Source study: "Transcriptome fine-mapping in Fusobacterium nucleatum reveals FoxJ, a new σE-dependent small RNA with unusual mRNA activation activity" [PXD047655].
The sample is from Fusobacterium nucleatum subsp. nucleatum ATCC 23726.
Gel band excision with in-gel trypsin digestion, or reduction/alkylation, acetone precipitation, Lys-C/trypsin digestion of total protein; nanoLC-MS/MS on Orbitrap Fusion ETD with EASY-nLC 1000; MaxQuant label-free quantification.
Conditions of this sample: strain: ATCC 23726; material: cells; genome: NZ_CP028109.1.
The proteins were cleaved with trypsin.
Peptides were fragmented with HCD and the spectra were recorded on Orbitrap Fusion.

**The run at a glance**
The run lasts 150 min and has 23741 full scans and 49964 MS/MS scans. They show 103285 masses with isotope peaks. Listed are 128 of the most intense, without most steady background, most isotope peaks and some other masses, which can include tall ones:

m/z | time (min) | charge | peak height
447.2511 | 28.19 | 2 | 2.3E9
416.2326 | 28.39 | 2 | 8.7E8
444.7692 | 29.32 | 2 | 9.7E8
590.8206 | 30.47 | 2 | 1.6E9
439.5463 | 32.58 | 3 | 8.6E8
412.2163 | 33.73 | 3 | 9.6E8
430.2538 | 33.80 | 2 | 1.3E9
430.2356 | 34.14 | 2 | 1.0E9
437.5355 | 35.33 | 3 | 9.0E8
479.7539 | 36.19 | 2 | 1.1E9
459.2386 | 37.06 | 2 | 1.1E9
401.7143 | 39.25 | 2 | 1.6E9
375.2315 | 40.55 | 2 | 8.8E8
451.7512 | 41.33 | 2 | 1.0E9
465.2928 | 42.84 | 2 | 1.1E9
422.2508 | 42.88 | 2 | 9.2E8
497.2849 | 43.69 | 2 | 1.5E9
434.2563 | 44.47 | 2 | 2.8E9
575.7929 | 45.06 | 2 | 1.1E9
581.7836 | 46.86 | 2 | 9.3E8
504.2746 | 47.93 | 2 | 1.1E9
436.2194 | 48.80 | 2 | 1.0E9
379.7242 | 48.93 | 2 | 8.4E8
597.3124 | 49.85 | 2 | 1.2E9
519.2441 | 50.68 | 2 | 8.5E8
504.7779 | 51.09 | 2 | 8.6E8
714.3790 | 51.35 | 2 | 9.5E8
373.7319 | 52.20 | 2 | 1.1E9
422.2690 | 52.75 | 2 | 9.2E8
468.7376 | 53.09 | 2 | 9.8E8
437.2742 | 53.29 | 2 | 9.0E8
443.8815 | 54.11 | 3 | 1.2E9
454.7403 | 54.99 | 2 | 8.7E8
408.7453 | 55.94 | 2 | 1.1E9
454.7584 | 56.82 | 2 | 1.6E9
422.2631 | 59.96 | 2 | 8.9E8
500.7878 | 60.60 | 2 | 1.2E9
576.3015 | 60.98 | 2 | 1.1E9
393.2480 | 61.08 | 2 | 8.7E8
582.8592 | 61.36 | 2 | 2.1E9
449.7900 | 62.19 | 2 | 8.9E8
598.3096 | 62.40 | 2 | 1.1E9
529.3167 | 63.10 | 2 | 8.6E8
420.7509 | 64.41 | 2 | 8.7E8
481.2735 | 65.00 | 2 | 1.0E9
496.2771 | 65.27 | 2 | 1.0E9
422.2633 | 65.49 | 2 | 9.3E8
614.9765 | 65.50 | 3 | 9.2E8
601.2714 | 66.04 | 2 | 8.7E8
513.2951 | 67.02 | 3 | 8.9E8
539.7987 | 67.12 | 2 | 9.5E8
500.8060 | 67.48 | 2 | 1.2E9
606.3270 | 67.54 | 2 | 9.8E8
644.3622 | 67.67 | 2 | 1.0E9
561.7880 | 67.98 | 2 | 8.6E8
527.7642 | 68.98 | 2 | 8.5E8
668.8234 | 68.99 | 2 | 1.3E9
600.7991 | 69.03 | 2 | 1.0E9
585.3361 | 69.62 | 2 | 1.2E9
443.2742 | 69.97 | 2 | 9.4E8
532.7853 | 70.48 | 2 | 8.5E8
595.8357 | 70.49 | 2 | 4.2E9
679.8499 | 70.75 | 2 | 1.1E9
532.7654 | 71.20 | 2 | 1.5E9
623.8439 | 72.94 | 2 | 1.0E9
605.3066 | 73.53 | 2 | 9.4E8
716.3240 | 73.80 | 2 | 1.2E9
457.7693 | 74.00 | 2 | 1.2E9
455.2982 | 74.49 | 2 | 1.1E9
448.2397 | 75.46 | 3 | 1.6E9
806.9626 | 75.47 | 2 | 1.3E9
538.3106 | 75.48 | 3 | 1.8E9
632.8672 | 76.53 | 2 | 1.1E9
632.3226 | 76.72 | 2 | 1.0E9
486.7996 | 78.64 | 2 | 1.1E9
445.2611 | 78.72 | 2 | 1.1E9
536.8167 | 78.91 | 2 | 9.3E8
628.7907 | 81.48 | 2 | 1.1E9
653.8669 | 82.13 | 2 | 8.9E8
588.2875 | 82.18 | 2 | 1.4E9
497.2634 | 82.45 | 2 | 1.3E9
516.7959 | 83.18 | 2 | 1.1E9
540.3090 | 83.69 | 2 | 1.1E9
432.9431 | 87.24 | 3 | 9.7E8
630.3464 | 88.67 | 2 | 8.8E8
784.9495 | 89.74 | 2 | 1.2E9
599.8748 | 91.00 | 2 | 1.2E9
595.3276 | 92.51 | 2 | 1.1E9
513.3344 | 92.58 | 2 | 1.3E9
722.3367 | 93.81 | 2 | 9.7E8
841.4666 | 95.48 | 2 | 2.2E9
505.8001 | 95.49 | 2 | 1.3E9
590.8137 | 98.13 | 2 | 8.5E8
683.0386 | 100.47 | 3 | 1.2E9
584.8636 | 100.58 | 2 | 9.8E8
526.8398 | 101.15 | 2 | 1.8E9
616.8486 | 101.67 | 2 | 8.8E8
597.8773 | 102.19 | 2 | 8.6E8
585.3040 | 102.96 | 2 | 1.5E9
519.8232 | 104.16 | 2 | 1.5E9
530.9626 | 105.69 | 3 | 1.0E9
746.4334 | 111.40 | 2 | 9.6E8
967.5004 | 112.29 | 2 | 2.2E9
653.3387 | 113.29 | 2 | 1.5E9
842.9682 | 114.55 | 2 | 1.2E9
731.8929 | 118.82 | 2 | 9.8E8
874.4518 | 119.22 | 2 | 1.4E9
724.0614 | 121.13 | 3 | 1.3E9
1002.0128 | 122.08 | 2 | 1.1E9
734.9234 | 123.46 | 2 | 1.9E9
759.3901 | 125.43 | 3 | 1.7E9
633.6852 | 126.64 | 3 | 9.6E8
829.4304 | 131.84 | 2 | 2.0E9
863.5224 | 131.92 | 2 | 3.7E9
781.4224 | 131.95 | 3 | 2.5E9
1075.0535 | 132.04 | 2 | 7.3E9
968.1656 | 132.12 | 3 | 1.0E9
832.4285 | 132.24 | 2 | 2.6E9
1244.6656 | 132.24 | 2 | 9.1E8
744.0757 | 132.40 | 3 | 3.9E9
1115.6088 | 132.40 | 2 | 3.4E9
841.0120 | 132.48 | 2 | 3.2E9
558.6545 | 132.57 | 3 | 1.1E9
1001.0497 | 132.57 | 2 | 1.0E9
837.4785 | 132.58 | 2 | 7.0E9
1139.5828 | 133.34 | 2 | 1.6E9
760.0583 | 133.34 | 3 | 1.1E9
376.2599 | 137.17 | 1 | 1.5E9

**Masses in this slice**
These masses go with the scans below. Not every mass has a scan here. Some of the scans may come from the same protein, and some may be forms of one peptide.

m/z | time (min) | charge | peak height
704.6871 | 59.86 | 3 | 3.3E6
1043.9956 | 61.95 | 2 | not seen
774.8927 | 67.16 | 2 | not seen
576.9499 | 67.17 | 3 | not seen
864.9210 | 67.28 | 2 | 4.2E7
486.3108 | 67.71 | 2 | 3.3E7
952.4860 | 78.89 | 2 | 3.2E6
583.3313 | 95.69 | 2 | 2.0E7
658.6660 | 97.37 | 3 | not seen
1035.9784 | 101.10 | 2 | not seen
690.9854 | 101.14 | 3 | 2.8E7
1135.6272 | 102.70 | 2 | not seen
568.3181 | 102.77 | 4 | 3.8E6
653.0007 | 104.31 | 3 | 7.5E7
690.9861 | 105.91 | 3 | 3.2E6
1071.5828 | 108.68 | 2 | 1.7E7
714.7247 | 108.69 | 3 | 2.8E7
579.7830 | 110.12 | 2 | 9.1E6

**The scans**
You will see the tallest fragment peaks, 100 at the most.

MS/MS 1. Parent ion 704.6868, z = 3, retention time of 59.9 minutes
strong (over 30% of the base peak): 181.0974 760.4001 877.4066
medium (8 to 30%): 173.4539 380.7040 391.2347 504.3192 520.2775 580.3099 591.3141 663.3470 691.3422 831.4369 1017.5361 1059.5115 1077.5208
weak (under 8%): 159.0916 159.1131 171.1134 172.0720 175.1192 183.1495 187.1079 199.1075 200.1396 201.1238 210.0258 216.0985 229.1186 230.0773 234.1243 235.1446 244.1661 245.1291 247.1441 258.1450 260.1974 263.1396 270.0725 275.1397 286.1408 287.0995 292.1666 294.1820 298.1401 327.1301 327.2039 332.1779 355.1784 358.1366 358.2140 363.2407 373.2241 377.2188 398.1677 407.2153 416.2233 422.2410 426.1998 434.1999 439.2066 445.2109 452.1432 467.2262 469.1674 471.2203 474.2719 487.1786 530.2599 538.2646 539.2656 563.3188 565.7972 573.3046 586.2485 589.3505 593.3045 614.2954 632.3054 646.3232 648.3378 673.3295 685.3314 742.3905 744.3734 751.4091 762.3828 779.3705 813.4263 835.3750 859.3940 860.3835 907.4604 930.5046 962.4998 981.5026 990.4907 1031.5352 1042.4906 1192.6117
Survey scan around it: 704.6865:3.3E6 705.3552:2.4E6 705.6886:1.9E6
Best hit: KYVEAGNDLNIAPM[Oxidation]GTGAFK
How sure: very high, 99%
Protein: a variant or close relative of ABC transporter, substrate-binding protein, family 5 (HMPREF0397_0075, D5RA40)
Ion assignments: 216.10 -> internal-GTG | 275.14 -> b2-NH3 | 287.10 -> internal-GND | 292.17 -> b2 | 294.18 -> y2 | 358.14 -> internal-AGND | 363.24 -> a3 | 373.22 -> b3-H2O | 391.23 -> b3 | 422.24 -> y4 | 439.21 -> b8++ | 520.28 -> b4 | 563.32 -> a5 | 573.30 -> b5-H2O | 580.31 -> y6 | 591.31 -> b5 | 648.34 -> b6 | 663.35 -> y7-CH4SO | 744.37 -> b7-H2O | 760.40 -> y8-CH4SO | 762.38 -> b7 | 831.44 -> y9-CH4SO | 859.39 -> b8-H2O | 860.38 -> b8-NH3 | 877.41 -> b8 | 962.50 -> a9 | 990.49 -> b9

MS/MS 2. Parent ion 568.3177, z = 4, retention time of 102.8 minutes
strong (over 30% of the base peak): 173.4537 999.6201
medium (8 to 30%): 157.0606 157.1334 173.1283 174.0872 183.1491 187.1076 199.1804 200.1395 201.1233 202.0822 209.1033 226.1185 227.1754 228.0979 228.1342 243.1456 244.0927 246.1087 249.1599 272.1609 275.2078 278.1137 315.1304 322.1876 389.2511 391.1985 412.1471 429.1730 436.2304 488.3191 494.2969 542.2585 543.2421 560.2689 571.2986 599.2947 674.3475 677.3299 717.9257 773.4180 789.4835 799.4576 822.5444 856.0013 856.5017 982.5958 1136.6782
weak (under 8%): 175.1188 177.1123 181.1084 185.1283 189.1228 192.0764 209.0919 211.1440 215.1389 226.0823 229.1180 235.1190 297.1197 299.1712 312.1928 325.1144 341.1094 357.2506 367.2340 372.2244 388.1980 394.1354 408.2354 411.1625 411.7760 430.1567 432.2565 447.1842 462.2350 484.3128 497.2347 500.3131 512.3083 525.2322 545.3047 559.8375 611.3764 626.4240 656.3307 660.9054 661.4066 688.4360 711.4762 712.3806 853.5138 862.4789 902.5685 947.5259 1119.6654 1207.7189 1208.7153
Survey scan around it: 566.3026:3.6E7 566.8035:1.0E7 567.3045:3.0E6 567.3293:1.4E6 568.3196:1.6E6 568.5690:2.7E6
Best hit: NSSSALLYNLAHPITSIVNKK
How sure: very high, 99%
Protein: ABC transporter, substrate-binding protein, family 5 (HMPREF0397_0075, D5RA40)
Ion assignments: 174.09 -> a2 | 202.08 -> b2 | 228.10 -> internal-SSA-H2O | 246.11 -> internal-SSA | 272.16 -> internal-SAL | 275.21 -> y2 | 299.17 -> internal-NLA | 312.19 -> internal-PIT | 322.19 -> internal-LAH | 372.22 -> y3-NH3 | 389.25 -> y3 | 391.20 -> internal-LYN | 429.17 -> b5-H2O | 430.16 -> b5-NH3 | 436.23 -> internal-NLAH | 447.18 -> b5 | 462.24 -> internal-YNLA | 488.32 -> y4 | 500.31 -> y9++ | 512.31 -> internal-PITSI | 542.26 -> b6-H2O | 543.24 -> b6-NH3 | 559.84 -> y10-H2O++ | 560.27 -> b6 | 611.38 -> internal-PITSIV | 656.33 -> b7-NH3 | 660.91 -> y12++ | 661.41 -> y12++ isotope | 688.44 -> y6 | 717.93 -> y13++ | 789.48 -> y7 | 799.46 -> y14++ | 856.00 -> y15++ | 856.50 -> y15++ isotope | 902.57 -> y8 | 982.60 -> y9-NH3 | 999.62 -> y9 | 1136.68 -> y10 | 1207.72 -> y11 | 1208.72 -> y11 isotope

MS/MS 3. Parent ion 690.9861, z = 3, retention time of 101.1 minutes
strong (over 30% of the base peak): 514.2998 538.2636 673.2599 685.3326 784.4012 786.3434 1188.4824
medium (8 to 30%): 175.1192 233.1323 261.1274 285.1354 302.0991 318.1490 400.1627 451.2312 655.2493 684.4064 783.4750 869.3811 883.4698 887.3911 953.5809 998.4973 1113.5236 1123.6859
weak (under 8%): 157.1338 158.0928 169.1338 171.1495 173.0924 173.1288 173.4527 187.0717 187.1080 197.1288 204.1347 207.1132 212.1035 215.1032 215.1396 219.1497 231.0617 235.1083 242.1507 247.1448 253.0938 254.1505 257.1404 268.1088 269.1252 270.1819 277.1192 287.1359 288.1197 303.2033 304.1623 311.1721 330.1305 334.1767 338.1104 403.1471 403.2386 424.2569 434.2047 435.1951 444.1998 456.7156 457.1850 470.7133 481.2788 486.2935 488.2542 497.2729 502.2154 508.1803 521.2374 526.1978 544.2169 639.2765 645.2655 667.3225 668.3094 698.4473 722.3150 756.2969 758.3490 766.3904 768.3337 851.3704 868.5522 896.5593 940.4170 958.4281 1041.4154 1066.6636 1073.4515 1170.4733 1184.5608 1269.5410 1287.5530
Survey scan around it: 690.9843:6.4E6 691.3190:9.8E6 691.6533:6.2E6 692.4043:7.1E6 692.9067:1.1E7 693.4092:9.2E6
Best hit: FHDGSELTADDVVFSFER
How sure: very high, 99%
Protein: ABC transporter, substrate-binding protein, family 5 (HMPREF0397_0075, D5RA40)
Ion assignments: 158.09 -> y1-NH3 | 173.09 -> internal-TA | 175.12 -> y1 | 187.07 -> internal-AD | 187.11 -> internal-DV-CO | 197.13 -> internal-LT-H2O | 207.11 -> internal-FS-CO | 215.10 -> internal-DV | 215.14 -> internal-LT | 219.15 -> internal-VF-CO | 231.06 -> internal-DD | 235.11 -> internal-FS | 247.14 -> internal-VF | 253.09 -> internal-HD | 257.14 -> a2 | 277.12 -> internal-FE | 285.14 -> b2 | 287.14 -> y2-NH3 | 288.12 -> internal-TAD | 302.10 -> internal-ADD | 304.16 -> y2 | 330.13 -> internal-DDV | 334.18 -> internal-VFS | 400.16 -> b3 | 403.15 -> internal-TADD | 434.20 -> y3-NH3 | 435.20 -> b8-H2O++ | 444.20 -> b8++ | 451.23 -> y3 | 457.19 -> b4 | 470.71 -> b9-H2O++ | 521.24 -> y4-NH3 | 538.26 -> y4 | 544.22 -> b5 | 645.27 -> a6 | 655.25 -> b6-H2O | 667.32 -> y5-H2O | 668.31 -> y5-NH3 | 673.26 -> b6 | 685.33 -> y5 | 758.35 -> b14-H2O++ | 766.39 -> y6-H2O | 768.33 -> b7-H2O | 784.40 -> y6 | 786.34 -> b7 | 869.38 -> b8-H2O | 883.47 -> y7 | 887.39 -> b8 | 940.42 -> b9-H2O | 958.43 -> b9 | 998.50 -> y8 | 1073.45 -> b10 | 1113.52 -> y9 | 1170.47 -> b11-H2O | 1184.56 -> y10 | 1188.48 -> b11 | 1269.54 -> b12-H2O | 1287.55 -> b12

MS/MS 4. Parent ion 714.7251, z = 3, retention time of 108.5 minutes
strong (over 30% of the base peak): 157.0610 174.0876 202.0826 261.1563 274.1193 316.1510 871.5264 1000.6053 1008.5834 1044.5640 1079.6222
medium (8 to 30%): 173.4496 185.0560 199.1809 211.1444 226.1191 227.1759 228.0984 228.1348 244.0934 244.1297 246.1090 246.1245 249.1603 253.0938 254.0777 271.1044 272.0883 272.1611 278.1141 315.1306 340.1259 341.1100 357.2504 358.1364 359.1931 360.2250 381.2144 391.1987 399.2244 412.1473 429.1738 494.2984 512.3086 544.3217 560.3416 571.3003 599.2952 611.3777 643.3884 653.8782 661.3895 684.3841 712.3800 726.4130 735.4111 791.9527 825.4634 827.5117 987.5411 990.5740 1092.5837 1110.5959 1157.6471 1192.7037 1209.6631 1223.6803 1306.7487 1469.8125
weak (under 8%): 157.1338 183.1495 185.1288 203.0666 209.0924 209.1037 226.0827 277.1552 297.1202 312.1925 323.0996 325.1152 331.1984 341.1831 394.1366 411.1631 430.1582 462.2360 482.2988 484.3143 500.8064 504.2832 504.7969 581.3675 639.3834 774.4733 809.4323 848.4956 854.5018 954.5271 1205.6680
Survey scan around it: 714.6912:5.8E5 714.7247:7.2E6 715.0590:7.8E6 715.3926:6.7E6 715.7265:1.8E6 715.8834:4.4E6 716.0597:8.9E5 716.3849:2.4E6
Compared with scan 2, this peptide measures about 128.09 Da lighter. The peaks in common include scan 2's b2. Shifted by that mass: that scan's y3 to 261.16 (y2 here), y4 to 360.23 (y3 here), y6 to 560.34 (y5 here), y7 to 661.39 (y6 here), y8 to 774.47 (y7 here).
Best hit: NSSSALLYNLAHPITSIVNK
How sure: very high, 99%
Protein: ABC transporter, substrate-binding protein, family 5 (HMPREF0397_0075, D5RA40)
Ion assignments: 157.13 -> internal-AL-CO | 174.09 -> a2 | 183.15 -> internal-PI-CO | 185.06 -> b2-NH3 | 185.13 -> internal-AL | 199.18 -> internal-LL-CO | 202.08 -> b2 | 209.10 -> internal-AH | 211.14 -> internal-PI | 227.18 -> internal-LL | 228.10 -> internal-SSA-H2O | 228.13 -> internal-NL | 244.13 -> y2-NH3 | 246.11 -> internal-SSA | 249.16 -> internal-LY-CO | 261.16 -> y2 | 271.10 -> b3-H2O | 272.09 -> b3-NH3 | 272.16 -> y5-NH3++ | 277.16 -> internal-LY | 278.11 -> internal-YN | 312.19 -> internal-PIT | 331.20 -> y6++ | 358.14 -> b4-H2O | 359.19 -> internal-SSAL | 360.23 -> y3 | 391.20 -> internal-LYN | 399.22 -> internal-PITS | 429.17 -> b5-H2O | 430.16 -> b5-NH3 | 462.24 -> internal-YNLA | 504.28 -> internal-LLYN | 504.80 -> y9++ | 512.31 -> internal-PITSI | 560.34 -> y5 | 611.38 -> internal-PITSIV | 653.88 -> y12++ | 661.39 -> y6 | 735.41 -> y13++ | 774.47 -> y7 | 791.95 -> y14++ | 848.50 -> y15++ | 854.50 -> y8-NH3 | 871.53 -> y8 | 990.57 -> y9-H2O | 1008.58 -> y9 | 1079.62 -> y10 | 1192.70 -> y11 | 1306.75 -> y12 | 1469.81 -> y13

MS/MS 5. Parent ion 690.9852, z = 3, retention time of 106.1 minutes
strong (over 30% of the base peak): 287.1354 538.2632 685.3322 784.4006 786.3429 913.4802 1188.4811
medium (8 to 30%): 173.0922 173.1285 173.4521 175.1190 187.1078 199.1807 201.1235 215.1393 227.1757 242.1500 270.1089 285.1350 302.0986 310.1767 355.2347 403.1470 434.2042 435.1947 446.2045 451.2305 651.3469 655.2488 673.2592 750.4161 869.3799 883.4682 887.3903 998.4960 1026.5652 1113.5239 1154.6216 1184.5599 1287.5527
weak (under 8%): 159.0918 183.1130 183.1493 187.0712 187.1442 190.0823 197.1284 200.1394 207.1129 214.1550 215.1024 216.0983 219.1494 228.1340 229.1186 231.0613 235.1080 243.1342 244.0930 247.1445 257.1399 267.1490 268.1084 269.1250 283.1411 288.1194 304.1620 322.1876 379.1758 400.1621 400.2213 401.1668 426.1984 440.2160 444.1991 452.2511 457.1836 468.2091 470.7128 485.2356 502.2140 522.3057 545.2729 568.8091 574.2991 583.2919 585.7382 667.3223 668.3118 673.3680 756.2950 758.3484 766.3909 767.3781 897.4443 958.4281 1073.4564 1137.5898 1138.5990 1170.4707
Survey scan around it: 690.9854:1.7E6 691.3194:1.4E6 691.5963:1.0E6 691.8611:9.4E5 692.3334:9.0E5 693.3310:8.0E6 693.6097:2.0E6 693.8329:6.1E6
The same precursor as scan 3, but 5 min later. The peaks in common include that scan's y3, y4, y5, y6, y7, y8, y9 and y10.
Best hit: FHDGSELTADDVVFSFER
How sure: very high, 99%
Protein: ABC transporter, substrate-binding protein, family 5 (HMPREF0397_0075, D5RA40)
Ion assignments: 173.09 -> internal-TA | 175.12 -> y1 | 187.07 -> internal-AD | 187.11 -> internal-DV-CO | 187.14 -> internal-LT-CO | 197.13 -> internal-LT-H2O | 207.11 -> internal-FS-CO | 215.10 -> internal-DV | 215.14 -> internal-LT | 219.15 -> internal-VF-CO | 231.06 -> internal-DD | 235.11 -> internal-FS | 243.13 -> internal-EL | 247.14 -> internal-VF | 257.14 -> a2 | 270.11 -> internal-TAD-H2O | 285.14 -> b2 | 287.14 -> y2-NH3 | 288.12 -> internal-TAD | 302.10 -> internal-ADD | 304.16 -> y2 | 400.16 -> b3 | 401.17 -> internal-ADDV | 403.15 -> internal-TADD | 434.20 -> y3-NH3 | 435.19 -> b8-H2O++ | 444.20 -> b8++ | 451.23 -> y3 | 457.18 -> b4 | 470.71 -> b9-H2O++ | 538.26 -> y4 | 585.74 -> b11-H2O++ | 655.25 -> b6-H2O | 667.32 -> y5-H2O | 673.26 -> b6 | 685.33 -> y5 | 758.35 -> b14-H2O++ | 766.39 -> y6-H2O | 767.38 -> y6-NH3 | 784.40 -> y6 | 786.34 -> b7 | 869.38 -> b8-H2O | 883.47 -> y7 | 887.39 -> b8 | 958.43 -> b9 | 998.50 -> y8 | 1073.46 -> b10 | 1113.52 -> y9 | 1170.47 -> b11-H2O | 1184.56 -> y10 | 1188.48 -> b11 | 1287.55 -> b12
Looks chimeric with: LLQIYVEAIYR (2+, m/z 690.90): 227.18 -> b2 | 355.23 -> b3 | 522.31 -> y4 | 651.35 -> y5 | 750.42 -> y6 | 913.48 -> y7 | 1026.57 -> y8 | 1154.62 -> y9

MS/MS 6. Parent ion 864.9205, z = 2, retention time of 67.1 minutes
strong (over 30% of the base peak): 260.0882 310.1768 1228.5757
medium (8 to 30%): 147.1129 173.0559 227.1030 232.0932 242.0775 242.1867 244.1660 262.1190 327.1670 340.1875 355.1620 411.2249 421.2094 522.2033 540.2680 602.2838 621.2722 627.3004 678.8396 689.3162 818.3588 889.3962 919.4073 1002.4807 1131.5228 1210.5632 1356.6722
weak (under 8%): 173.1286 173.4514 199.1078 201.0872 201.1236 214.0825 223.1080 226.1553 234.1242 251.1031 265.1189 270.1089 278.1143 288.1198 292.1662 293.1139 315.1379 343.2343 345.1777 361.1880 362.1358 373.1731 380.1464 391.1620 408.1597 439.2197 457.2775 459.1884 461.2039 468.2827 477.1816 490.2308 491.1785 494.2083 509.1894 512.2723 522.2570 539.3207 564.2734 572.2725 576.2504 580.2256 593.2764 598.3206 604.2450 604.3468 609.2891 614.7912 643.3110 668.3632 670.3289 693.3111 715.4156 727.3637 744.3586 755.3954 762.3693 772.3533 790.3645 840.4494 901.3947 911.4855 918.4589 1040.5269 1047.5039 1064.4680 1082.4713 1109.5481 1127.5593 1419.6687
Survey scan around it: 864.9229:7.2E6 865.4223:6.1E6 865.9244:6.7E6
Best hit: DGSIKPELAESYEYK
How sure: very high, 99%
Protein: ABC transporter, substrate-binding protein, family 5 (HMPREF0397_0075, D5RA40)
Ion assignments: 147.11 -> y1 | 173.06 -> b2 | 173.13 -> internal-SI-CO | 199.11 -> internal-PE-CO | 201.09 -> internal-AE | 201.12 -> internal-SI | 223.11 -> internal-SY-CO | 226.16 -> internal-KP | 227.10 -> internal-PE | 232.09 -> a3 | 242.08 -> b3-H2O | 242.19 -> internal-IK | 251.10 -> internal-SY | 260.09 -> b3 | 265.12 -> internal-YE-CO | 270.11 -> internal-AES-H2O | 288.12 -> internal-AES | 292.17 -> y2-H2O | 293.11 -> internal-YE | 310.18 -> y2 | 340.19 -> internal-PEL | 345.18 -> a4 | 355.16 -> b4-H2O | 362.14 -> internal-ESY-H2O | 373.17 -> b4 | 380.15 -> internal-ESY | 411.22 -> internal-PELA | 421.21 -> y3-H2O | 439.22 -> y3 | 468.28 -> internal-IKPE | 509.19 -> internal-ESYE | 540.27 -> internal-PELAE | 598.32 -> b6 | 602.28 -> y4 | 614.79 -> y10++ | 627.30 -> internal-PELAES | 670.33 -> y11-NH3++ | 678.84 -> y11++ | 689.32 -> y5 | 727.36 -> b7 | 818.36 -> y6 | 840.45 -> b8 | 889.40 -> y7 | 911.49 -> b9 | 1002.48 -> y8 | 1040.53 -> b10 | 1109.55 -> b11-H2O | 1127.56 -> b11 | 1131.52 -> y9 | 1210.56 -> y10-H2O | 1228.58 -> y10 | 1356.67 -> y11 | 1419.67 -> b13

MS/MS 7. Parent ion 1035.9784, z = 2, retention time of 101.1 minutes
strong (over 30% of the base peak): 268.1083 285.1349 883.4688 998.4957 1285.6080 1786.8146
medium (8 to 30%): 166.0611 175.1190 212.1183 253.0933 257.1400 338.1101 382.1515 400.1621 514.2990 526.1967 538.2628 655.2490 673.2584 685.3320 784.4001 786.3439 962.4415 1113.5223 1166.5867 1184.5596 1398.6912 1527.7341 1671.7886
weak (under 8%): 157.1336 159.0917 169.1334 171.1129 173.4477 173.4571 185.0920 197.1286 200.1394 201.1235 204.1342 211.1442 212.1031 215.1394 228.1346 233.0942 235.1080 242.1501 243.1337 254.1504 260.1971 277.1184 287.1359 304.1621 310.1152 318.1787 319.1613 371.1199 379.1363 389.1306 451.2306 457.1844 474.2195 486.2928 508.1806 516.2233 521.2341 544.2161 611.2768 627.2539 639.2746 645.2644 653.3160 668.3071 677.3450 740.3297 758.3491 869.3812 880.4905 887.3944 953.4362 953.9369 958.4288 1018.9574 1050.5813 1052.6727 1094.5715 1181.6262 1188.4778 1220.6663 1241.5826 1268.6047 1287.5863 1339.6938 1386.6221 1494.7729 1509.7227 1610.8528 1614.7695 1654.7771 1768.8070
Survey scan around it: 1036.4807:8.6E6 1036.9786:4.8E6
The same neutral mass as scan 3, at another charge and at about the same time. Shared peaks include scan 3's y3, y4, y5, y6, y7, y8, y9 and y10.
Best hit: FHDGSELTADDVVFSFER
How sure: very high, 99%
Protein: ABC transporter, substrate-binding protein, family 5 (HMPREF0397_0075, D5RA40)
Ion assignments: 175.12 -> y1 | 197.13 -> internal-LT-H2O | 215.14 -> internal-LT | 235.11 -> internal-FS | 243.13 -> internal-EL | 253.09 -> internal-HD | 257.14 -> a2 | 277.12 -> internal-FE | 285.13 -> b2 | 287.14 -> y2-NH3 | 304.16 -> y2 | 310.12 -> internal-HDG | 382.15 -> b3-H2O | 389.13 -> internal-DGSE | 400.16 -> b3 | 451.23 -> y3 | 457.18 -> b4 | 516.22 -> a5 | 521.23 -> y4-NH3 | 538.26 -> y4 | 544.22 -> b5 | 645.26 -> a6 | 655.25 -> b6-H2O | 668.31 -> y5-NH3 | 673.26 -> b6 | 685.33 -> y5 | 758.35 -> b14-H2O++ | 784.40 -> y6 | 786.34 -> b7 | 869.38 -> b8-H2O | 883.47 -> y7 | 887.39 -> b8 | 953.44 -> y17-H2O++ | 953.94 -> y17-NH3++ | 958.43 -> b9 | 962.44 -> y17++ | 998.50 -> y8 | 1113.52 -> y9 | 1184.56 -> y10 | 1188.48 -> b11 | 1285.61 -> y11 | 1386.62 -> b13 | 1398.69 -> y12 | 1509.72 -> y13-H2O | 1527.73 -> y13 | 1614.77 -> y14 | 1671.79 -> y15 | 1768.81 -> y16-H2O | 1786.81 -> y16

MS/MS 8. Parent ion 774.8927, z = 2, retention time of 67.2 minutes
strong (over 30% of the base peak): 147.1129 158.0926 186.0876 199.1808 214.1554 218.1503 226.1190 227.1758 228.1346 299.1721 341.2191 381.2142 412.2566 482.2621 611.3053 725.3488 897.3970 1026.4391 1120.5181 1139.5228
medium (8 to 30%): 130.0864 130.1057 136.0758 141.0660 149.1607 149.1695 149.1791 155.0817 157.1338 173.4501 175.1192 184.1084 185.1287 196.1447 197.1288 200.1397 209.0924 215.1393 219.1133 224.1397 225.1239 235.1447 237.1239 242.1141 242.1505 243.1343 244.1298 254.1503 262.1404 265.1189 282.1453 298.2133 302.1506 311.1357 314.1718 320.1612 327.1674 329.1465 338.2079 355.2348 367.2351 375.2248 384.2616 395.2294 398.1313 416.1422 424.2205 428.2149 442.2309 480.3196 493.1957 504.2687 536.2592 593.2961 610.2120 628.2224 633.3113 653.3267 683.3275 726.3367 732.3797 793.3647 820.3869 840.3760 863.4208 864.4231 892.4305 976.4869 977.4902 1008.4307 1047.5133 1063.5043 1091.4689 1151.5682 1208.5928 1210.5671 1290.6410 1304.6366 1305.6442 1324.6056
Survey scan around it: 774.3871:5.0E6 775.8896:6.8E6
Best hit: DKPGSSIMVEEIDK isolated at M+1
How sure: high, 90%
Protein: ABC transporter, substrate-binding protein, family 5 (HMPREF0397_0075, D5RA40)
Ion assignments: 130.09 -> y1-NH3 | 147.11 -> y1 | 226.12 -> b2-H2O | 244.13 -> b2 | 262.14 -> y2 | 375.22 -> y3 | 504.27 -> y4 | 633.31 -> y5 | 732.38 -> y6 | 863.42 -> y7 | 864.42 -> y7 isotope | 1304.64 -> y12 | 1305.64 -> y12 isotope

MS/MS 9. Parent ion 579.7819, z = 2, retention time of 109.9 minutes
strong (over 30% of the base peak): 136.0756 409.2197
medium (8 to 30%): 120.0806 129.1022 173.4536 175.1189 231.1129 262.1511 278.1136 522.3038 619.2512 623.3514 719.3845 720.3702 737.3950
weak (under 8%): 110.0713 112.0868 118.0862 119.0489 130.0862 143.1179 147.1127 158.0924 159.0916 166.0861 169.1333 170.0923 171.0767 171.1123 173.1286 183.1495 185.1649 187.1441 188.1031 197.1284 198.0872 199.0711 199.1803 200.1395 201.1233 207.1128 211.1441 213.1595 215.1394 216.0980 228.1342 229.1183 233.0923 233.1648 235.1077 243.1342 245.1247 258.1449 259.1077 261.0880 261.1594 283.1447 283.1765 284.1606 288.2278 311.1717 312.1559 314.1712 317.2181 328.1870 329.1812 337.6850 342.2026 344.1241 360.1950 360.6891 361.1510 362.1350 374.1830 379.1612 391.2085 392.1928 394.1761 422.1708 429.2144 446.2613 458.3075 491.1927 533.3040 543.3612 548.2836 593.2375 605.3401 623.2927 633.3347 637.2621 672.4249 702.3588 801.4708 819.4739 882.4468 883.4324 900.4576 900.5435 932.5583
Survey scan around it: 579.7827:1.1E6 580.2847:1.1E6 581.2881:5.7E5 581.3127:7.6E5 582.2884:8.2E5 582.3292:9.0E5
Best hit: [Gln->pyro-Glu]-QFYNTLFSR
How sure: very high, 99%
Protein: ABC transporter, substrate-binding protein, family 5 (HMPREF0397_0075, D5RA40)
Ion assignments: 112.09 -> imm. R-NH3 | 120.08 -> imm. F | 136.08 -> imm. Y | 158.09 -> y1-NH3 | 175.12 -> y1 | 187.14 -> internal-TL-CO | 188.10 -> internal-NT-CO | 197.13 -> internal-TL-H2O | 198.09 -> internal-NT-H2O | 207.11 -> internal-FS-CO | 215.14 -> internal-TL | 216.10 -> internal-NT | 231.11 -> a2 | 233.16 -> internal-LF-CO | 235.11 -> internal-FS | 245.12 -> y2-NH3 | 259.11 -> b2 | 261.16 -> internal-LF | 262.15 -> y2 | 278.11 -> internal-YN | 311.17 -> internal-NTL-H2O | 329.18 -> internal-NTL | 360.20 -> y6-H2O++ | 360.69 -> y6-NH3++ | 361.15 -> internal-YNT-H2O | 379.16 -> internal-YNT | 391.21 -> y3-H2O | 392.19 -> y3-NH3 | 394.18 -> a3 | 409.22 -> y3 | 422.17 -> b3 | 522.30 -> y4 | 605.34 -> y5-H2O | 619.25 -> b5-H2O | 623.35 -> y5 | 637.26 -> b5 | 719.38 -> y6-H2O | 720.37 -> y6-NH3 | 737.40 -> y6 | 882.45 -> y7-H2O | 883.43 -> y7-NH3 | 900.46 -> y7

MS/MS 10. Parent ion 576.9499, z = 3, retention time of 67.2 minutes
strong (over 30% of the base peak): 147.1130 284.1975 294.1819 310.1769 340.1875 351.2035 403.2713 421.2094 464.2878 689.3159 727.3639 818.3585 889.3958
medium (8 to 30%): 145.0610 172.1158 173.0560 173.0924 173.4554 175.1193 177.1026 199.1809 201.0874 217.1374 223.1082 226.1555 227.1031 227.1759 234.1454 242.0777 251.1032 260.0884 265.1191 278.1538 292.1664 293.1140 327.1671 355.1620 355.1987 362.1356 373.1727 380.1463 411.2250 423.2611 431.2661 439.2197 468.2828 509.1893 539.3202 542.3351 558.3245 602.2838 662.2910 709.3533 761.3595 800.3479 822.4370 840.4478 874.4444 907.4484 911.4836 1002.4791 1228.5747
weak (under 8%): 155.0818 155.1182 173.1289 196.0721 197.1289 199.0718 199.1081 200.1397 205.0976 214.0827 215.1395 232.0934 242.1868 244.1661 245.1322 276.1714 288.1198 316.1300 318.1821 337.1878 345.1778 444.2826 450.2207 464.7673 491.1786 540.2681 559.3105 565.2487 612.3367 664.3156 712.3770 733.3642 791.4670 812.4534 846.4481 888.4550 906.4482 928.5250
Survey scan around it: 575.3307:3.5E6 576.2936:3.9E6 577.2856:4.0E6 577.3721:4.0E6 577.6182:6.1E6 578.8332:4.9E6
Same neutral mass as scan 6, at another charge and at about the same time. Shared peaks include that scan's y2, y3, y4, y5, y6, y7, y8 and y10.
Best hit: DGSIKPELAESYEYK
How sure: very high, 99%
Protein: ABC transporter, substrate-binding protein, family 5 (HMPREF0397_0075, D5RA40)
Ion assignments: 145.06 -> a2 | 147.11 -> y1 | 173.06 -> b2 | 232.09 -> a3 | 242.08 -> b3-H2O | 260.09 -> b3 | 288.12 -> internal-AES | 292.17 -> y2-H2O | 310.18 -> y2 | 337.19 -> internal-KPE-H2O | 340.19 -> internal-PEL | 345.18 -> a4 | 355.16 -> b4-H2O | 355.20 -> internal-KPE | 362.14 -> internal-ESY-H2O | 373.17 -> b4 | 380.15 -> internal-ESY | 411.23 -> internal-PELA | 421.21 -> y3-H2O | 439.22 -> y3 | 468.28 -> internal-IKPE | 509.19 -> internal-ESYE | 540.27 -> internal-PELAE | 602.28 -> y4 | 689.32 -> y5 | 709.35 -> b7-H2O | 727.36 -> b7 | 800.35 -> y6-H2O | 812.45 -> a8 | 818.36 -> y6 | 822.44 -> b8-H2O | 840.45 -> b8 | 889.40 -> y7 | 911.48 -> b9 | 1002.48 -> y8 | 1228.57 -> y10

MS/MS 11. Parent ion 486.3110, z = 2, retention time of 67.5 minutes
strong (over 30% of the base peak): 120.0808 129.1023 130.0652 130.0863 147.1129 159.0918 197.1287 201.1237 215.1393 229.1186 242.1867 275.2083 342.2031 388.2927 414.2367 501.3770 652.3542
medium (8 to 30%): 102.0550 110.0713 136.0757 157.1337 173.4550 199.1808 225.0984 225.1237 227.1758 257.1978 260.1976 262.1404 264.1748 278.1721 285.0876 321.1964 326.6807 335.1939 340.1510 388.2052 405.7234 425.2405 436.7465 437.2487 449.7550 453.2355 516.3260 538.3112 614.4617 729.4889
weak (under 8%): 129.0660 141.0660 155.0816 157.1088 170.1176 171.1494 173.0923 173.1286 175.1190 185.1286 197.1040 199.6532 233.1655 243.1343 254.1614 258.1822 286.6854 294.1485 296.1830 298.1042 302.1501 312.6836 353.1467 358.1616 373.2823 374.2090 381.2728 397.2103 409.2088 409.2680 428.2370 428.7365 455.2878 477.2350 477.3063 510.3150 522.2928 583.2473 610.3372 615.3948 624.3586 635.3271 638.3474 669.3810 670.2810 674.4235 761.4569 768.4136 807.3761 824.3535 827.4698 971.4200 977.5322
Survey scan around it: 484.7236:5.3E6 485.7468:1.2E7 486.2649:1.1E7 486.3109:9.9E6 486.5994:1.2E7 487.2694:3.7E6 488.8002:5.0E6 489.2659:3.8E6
Best hit: ELDIILKK
How sure: high, 95%
Alternatives: EIDLIIKK, very low, 5%
Protein: ABC transporter, substrate-binding protein, family 5 (HMPREF0397_0075, D5RA40)
Ion assignments, assuming the first: 102.06 -> a1 | 129.10 -> y1-H2O | 130.09 -> y1-NH3 | 147.11 -> y1 | 215.14 -> a2 | 225.12 -> b2-H2O | 243.13 -> b2 | 257.20 -> y2-H2O | 258.18 -> y2-NH3 | 275.21 -> y2 | 340.15 -> b3-H2O | 342.20 -> internal-LDI | 358.16 -> b3 | 388.29 -> y3 | 453.24 -> b4-H2O | 455.29 -> internal-LDII | 477.31 -> precursor-H2O++ | 501.38 -> y4 | 614.46 -> y5 | 729.49 -> y6

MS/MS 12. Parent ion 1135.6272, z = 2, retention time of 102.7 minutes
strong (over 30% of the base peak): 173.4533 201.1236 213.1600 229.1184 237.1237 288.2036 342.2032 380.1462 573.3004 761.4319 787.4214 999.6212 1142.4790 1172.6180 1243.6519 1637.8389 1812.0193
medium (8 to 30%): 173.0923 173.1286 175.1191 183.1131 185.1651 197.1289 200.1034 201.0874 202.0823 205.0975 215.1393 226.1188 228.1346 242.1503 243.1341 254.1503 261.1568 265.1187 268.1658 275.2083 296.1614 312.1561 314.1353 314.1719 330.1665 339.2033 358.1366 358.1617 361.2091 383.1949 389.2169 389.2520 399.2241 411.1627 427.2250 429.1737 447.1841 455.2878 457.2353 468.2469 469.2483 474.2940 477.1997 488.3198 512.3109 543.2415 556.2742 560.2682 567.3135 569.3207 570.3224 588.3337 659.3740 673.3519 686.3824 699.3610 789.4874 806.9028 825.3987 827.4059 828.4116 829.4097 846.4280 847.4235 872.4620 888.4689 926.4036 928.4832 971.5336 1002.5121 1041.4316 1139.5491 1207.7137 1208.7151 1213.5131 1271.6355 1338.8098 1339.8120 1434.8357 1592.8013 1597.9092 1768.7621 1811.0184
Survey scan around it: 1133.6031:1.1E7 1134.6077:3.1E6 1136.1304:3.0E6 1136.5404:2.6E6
The same neutral mass as scan 2, in a different charge state and at about the same time. Recurring here: scan 2's b5, b6, y2, y3, y4, y7, y9 and y11.
Best hit: NSSSALLYNLAHPITSIVNKK
How sure: high, 90%
Protein: ABC transporter, substrate-binding protein, family 5 (HMPREF0397_0075, D5RA40)
Ion assignments: 202.08 -> b2 | 275.21 -> y2 | 358.14 -> b4-H2O | 389.25 -> y3 | 429.17 -> b5-H2O | 447.18 -> b5 | 488.32 -> y4 | 543.24 -> b6-NH3 | 560.27 -> b6 | 673.35 -> b7 | 789.49 -> y7 | 999.62 -> y9 | 1207.71 -> y11 | 1208.72 -> y11 isotope | 1243.65 -> a12 | 1271.64 -> b12 | 1434.84 -> y13 | 1597.91 -> y14

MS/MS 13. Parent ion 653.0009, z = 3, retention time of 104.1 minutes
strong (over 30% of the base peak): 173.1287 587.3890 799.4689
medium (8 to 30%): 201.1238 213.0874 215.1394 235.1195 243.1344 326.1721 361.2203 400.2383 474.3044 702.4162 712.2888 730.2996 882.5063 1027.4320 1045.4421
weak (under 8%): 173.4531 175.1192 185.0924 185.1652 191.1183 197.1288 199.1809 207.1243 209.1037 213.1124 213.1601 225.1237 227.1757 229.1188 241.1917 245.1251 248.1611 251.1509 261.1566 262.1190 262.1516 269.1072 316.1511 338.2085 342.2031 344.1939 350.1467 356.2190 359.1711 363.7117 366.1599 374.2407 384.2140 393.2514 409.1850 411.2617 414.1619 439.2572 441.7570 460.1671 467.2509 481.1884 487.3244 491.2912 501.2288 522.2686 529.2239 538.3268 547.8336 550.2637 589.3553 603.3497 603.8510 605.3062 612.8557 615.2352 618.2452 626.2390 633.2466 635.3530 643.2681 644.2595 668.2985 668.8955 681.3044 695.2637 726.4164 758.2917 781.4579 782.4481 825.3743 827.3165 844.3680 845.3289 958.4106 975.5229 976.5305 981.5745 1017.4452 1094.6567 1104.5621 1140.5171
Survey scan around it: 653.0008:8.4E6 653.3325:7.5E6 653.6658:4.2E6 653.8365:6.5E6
Best hit: SLDPHMYNSIPDLLVSR
How sure: very high, 99%
Protein: ABC transporter, substrate-binding protein, family 5 (HMPREF0397_0075, D5RA40)
Ion assignments: 173.13 -> a2 | 175.12 -> y1 | 185.09 -> internal-DP-CO | 185.17 -> internal-LV-CO | 199.18 -> internal-LL-CO | 201.12 -> b2 | 207.12 -> internal-PH-CO | 213.09 -> internal-DP | 213.16 -> internal-LV | 227.18 -> internal-LL | 229.12 -> internal-LD | 235.12 -> internal-PH | 245.13 -> y2-NH3 | 262.15 -> y2 | 269.11 -> internal-HM | 316.15 -> b3 | 326.17 -> internal-LDP | 342.20 -> internal-DLL | 344.19 -> y3-NH3 | 350.15 -> internal-DPH | 361.22 -> y3 | 366.16 -> internal-PHM | 400.24 -> y7++ | 439.26 -> internal-IPDL | 474.30 -> y4 | 481.19 -> internal-DPHM | 491.29 -> y9-H2O++ | 522.27 -> a5 | 529.22 -> internal-PHMY | 538.33 -> internal-PDLLV | 550.26 -> b5 | 587.39 -> y5 | 643.27 -> internal-PHMYN | 681.30 -> b6 | 702.42 -> y6 | 730.30 -> internal-PHMYNS | 781.46 -> y7-H2O | 782.45 -> y7-NH3 | 799.47 -> y7 | 844.37 -> b7 | 958.41 -> b8 | 981.57 -> y9-H2O | 1017.45 -> a9 | 1027.43 -> b9-H2O | 1045.44 -> b9 | 1140.52 -> b10-H2O

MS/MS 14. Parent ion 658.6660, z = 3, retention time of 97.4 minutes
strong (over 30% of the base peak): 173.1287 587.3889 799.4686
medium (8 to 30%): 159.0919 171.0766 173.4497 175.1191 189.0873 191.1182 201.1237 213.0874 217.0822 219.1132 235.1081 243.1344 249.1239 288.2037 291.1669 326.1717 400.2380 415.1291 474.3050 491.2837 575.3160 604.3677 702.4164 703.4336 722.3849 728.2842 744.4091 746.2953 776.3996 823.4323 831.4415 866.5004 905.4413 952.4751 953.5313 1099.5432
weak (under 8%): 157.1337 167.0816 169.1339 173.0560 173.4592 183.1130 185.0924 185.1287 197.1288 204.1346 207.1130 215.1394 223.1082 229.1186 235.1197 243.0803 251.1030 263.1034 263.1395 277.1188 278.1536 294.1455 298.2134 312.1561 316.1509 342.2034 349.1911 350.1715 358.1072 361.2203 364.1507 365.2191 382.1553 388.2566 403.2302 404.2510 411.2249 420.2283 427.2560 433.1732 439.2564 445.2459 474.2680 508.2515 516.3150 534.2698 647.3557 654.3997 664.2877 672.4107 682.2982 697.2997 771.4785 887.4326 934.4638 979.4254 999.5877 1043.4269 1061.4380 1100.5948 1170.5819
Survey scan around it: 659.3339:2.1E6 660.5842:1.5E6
Best hit: SLDPHM[Oxidation]YNSIPDLLVSR isolated at M+1
How sure: very high, 98%
Protein: ABC transporter, substrate-binding protein, family 5 (HMPREF0397_0075, D5RA40)
Ion assignments: 173.13 -> a2 | 175.12 -> y1 | 183.11 -> b2-H2O | 201.12 -> b2 | 316.15 -> b3 | 326.17 -> internal-LDP | 342.20 -> internal-DLL | 361.22 -> y3 | 382.16 -> internal-PHM[Oxidation] | 400.24 -> y7++ | 439.26 -> internal-IPDL | 474.31 -> y4 | 587.39 -> y5 | 697.30 -> b6 | 702.42 -> y6 | 746.30 -> internal-PHM[Oxidation]YNS | 799.47 -> y7 | 999.59 -> y9 | 1043.43 -> b9-H2O | 1061.44 -> b9

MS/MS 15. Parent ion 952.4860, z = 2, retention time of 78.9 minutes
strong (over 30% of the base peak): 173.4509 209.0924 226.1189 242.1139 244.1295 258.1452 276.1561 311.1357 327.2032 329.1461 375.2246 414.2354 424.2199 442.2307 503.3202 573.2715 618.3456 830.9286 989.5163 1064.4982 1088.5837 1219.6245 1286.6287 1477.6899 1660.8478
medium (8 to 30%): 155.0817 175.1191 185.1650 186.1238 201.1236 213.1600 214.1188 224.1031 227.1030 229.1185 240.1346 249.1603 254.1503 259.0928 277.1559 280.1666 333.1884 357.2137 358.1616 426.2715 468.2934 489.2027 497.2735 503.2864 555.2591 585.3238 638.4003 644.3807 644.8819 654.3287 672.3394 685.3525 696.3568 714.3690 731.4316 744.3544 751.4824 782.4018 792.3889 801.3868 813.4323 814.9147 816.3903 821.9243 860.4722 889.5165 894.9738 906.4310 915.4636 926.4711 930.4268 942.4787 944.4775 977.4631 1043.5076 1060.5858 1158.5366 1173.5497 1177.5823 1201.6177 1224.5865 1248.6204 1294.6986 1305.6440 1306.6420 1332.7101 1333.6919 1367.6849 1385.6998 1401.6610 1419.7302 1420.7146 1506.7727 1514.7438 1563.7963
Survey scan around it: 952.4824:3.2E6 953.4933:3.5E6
Best hit: DKPGSSIMVEEIDKVEK
How sure: very high, 99%
Protein: ABC transporter, substrate-binding protein, family 5 (HMPREF0397_0075, D5RA40)
Ion assignments: 155.08 -> internal-PG | 201.12 -> internal-SI | 224.10 -> internal-PGS-H2O | 226.12 -> b2-H2O | 227.10 -> b2-NH3 | 229.12 -> internal-VE | 242.11 -> internal-PGS | 244.13 -> b2 | 258.15 -> y2-H2O | 259.09 -> internal-EE | 276.16 -> y2 | 329.15 -> internal-PGSS | 357.21 -> y3-H2O | 358.16 -> internal-VEE | 375.22 -> y3 | 442.23 -> internal-PGSSI | 489.20 -> internal-MVEE | 503.32 -> y4 | 573.27 -> internal-PGSSIM | 618.35 -> y5 | 685.35 -> b7 | 731.43 -> y6 | 782.40 -> y14++ | 814.91 -> b15++ | 816.39 -> b8 | 821.92 -> y15-H2O++ | 830.93 -> y15++ | 860.47 -> y7 | 894.97 -> y16++ | 915.46 -> b9 | 989.52 -> y8 | 1088.58 -> y9 | 1173.55 -> b11 | 1201.62 -> y10-H2O | 1219.62 -> y10 | 1286.63 -> b12 | 1332.71 -> y11 | 1401.66 -> b13 | 1419.73 -> y12 | 1506.77 -> y13 | 1563.80 -> y14 | 1660.85 -> y15

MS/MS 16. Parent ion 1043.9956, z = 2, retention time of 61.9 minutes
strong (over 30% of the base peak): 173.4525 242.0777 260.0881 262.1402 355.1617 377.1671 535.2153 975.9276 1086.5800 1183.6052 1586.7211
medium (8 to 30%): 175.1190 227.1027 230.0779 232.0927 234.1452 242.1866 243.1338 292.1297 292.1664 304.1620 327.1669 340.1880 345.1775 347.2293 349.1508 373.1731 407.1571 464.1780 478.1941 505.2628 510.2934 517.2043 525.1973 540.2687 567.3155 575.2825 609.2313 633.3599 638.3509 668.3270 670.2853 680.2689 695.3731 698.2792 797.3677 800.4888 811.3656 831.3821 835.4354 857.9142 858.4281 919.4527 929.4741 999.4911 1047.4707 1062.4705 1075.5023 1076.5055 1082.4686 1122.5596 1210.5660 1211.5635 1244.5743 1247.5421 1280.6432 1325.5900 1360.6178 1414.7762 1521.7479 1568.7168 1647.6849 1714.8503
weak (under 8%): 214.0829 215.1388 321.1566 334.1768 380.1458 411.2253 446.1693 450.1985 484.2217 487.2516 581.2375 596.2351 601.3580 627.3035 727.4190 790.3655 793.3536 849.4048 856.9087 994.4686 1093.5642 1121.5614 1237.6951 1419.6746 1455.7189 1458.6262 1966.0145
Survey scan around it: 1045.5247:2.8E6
Against scan 10, this peptide measures about 358.15 Da heavier. Shared peaks include that scan's b3 and b4. Shifted by that mass: that scan's y1 to 505.26 (y4 here), y2 to 668.33 (y5 here), y3 to 797.37 (y6 here), y5 to 1047.47 (y8 here), y7 to 1247.54 (y10 here).
Best hit: DGSIKPELAESYEYKN[Deamidated]DK
How sure: very high, 99%
Protein: ABC transporter, substrate-binding protein, family 5 (HMPREF0397_0075, D5RA40)
Ion assignments: 232.09 -> a3 | 242.08 -> b3-H2O | 260.09 -> b3 | 262.14 -> y2 | 340.19 -> internal-PEL | 345.18 -> a4 | 355.16 -> b4-H2O | 373.17 -> b4 | 377.17 -> y3 | 380.15 -> internal-ESY | 411.23 -> internal-PELA | 487.25 -> y4-H2O | 505.26 -> y4 | 540.27 -> internal-PELAE | 627.30 -> internal-PELAES | 668.33 -> y5 | 797.37 -> y6 | 849.40 -> y14-NH3++ | 857.91 -> y14++ | 1047.47 -> y8 | 1247.54 -> y10 | 1360.62 -> y11 | 1419.67 -> b13 | 1568.72 -> y13-H2O | 1586.72 -> y13

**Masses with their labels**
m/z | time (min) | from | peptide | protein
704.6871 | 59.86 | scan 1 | KYVEAGNDLNIAPM[Oxidation]GTGAFK | a variant or close relative of ABC transporter, substrate-binding protein, family 5 (D5RA40)
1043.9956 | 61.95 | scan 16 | DGSIKPELAESYEYKN[Deamidated]DK | ABC transporter, substrate-binding protein, family 5 (D5RA40)
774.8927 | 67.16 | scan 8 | DKPGSSIMVEEIDK isolated at M+1 | ABC transporter, substrate-binding protein, family 5 (D5RA40)
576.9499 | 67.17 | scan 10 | DGSIKPELAESYEYK | ABC transporter, substrate-binding protein, family 5 (D5RA40)
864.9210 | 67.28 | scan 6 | DGSIKPELAESYEYK | ABC transporter, substrate-binding protein, family 5 (D5RA40)
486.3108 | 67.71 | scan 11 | ELDIILKK | ABC transporter, substrate-binding protein, family 5 (D5RA40)
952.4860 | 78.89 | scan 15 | DKPGSSIMVEEIDKVEK | ABC transporter, substrate-binding protein, family 5 (D5RA40)
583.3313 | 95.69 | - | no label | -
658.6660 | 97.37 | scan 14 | SLDPHM[Oxidation]YNSIPDLLVSR isolated at M+1 | ABC transporter, substrate-binding protein, family 5 (D5RA40)
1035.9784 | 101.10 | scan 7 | FHDGSELTADDVVFSFER | ABC transporter, substrate-binding protein, family 5 (D5RA40)
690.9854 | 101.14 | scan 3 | FHDGSELTADDVVFSFER | ABC transporter, substrate-binding protein, family 5 (D5RA40)
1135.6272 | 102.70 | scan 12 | NSSSALLYNLAHPITSIVNKK | ABC transporter, substrate-binding protein, family 5 (D5RA40)
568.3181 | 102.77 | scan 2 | NSSSALLYNLAHPITSIVNKK | ABC transporter, substrate-binding protein, family 5 (D5RA40)
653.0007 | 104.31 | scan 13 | SLDPHMYNSIPDLLVSR | ABC transporter, substrate-binding protein, family 5 (D5RA40)
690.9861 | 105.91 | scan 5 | FHDGSELTADDVVFSFER | ABC transporter, substrate-binding protein, family 5 (D5RA40)
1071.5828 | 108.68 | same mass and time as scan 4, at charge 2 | NSSSALLYNLAHPITSIVNK | ABC transporter, substrate-binding protein, family 5 (D5RA40)
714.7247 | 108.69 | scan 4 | NSSSALLYNLAHPITSIVNK | ABC transporter, substrate-binding protein, family 5 (D5RA40)
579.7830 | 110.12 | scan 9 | [Gln->pyro-Glu]-QFYNTLFSR | ABC transporter, substrate-binding protein, family 5 (D5RA40)

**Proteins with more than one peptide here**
- Scans 1, 2, 3, 4, 5, 6, 7, 8, 9, 10, 11, 12, 13, 14, 15 and 16: 11 peptides of ABC transporter, substrate-binding protein, family 5 (HMPREF0397_0075, D5RA40) or of its close relatives.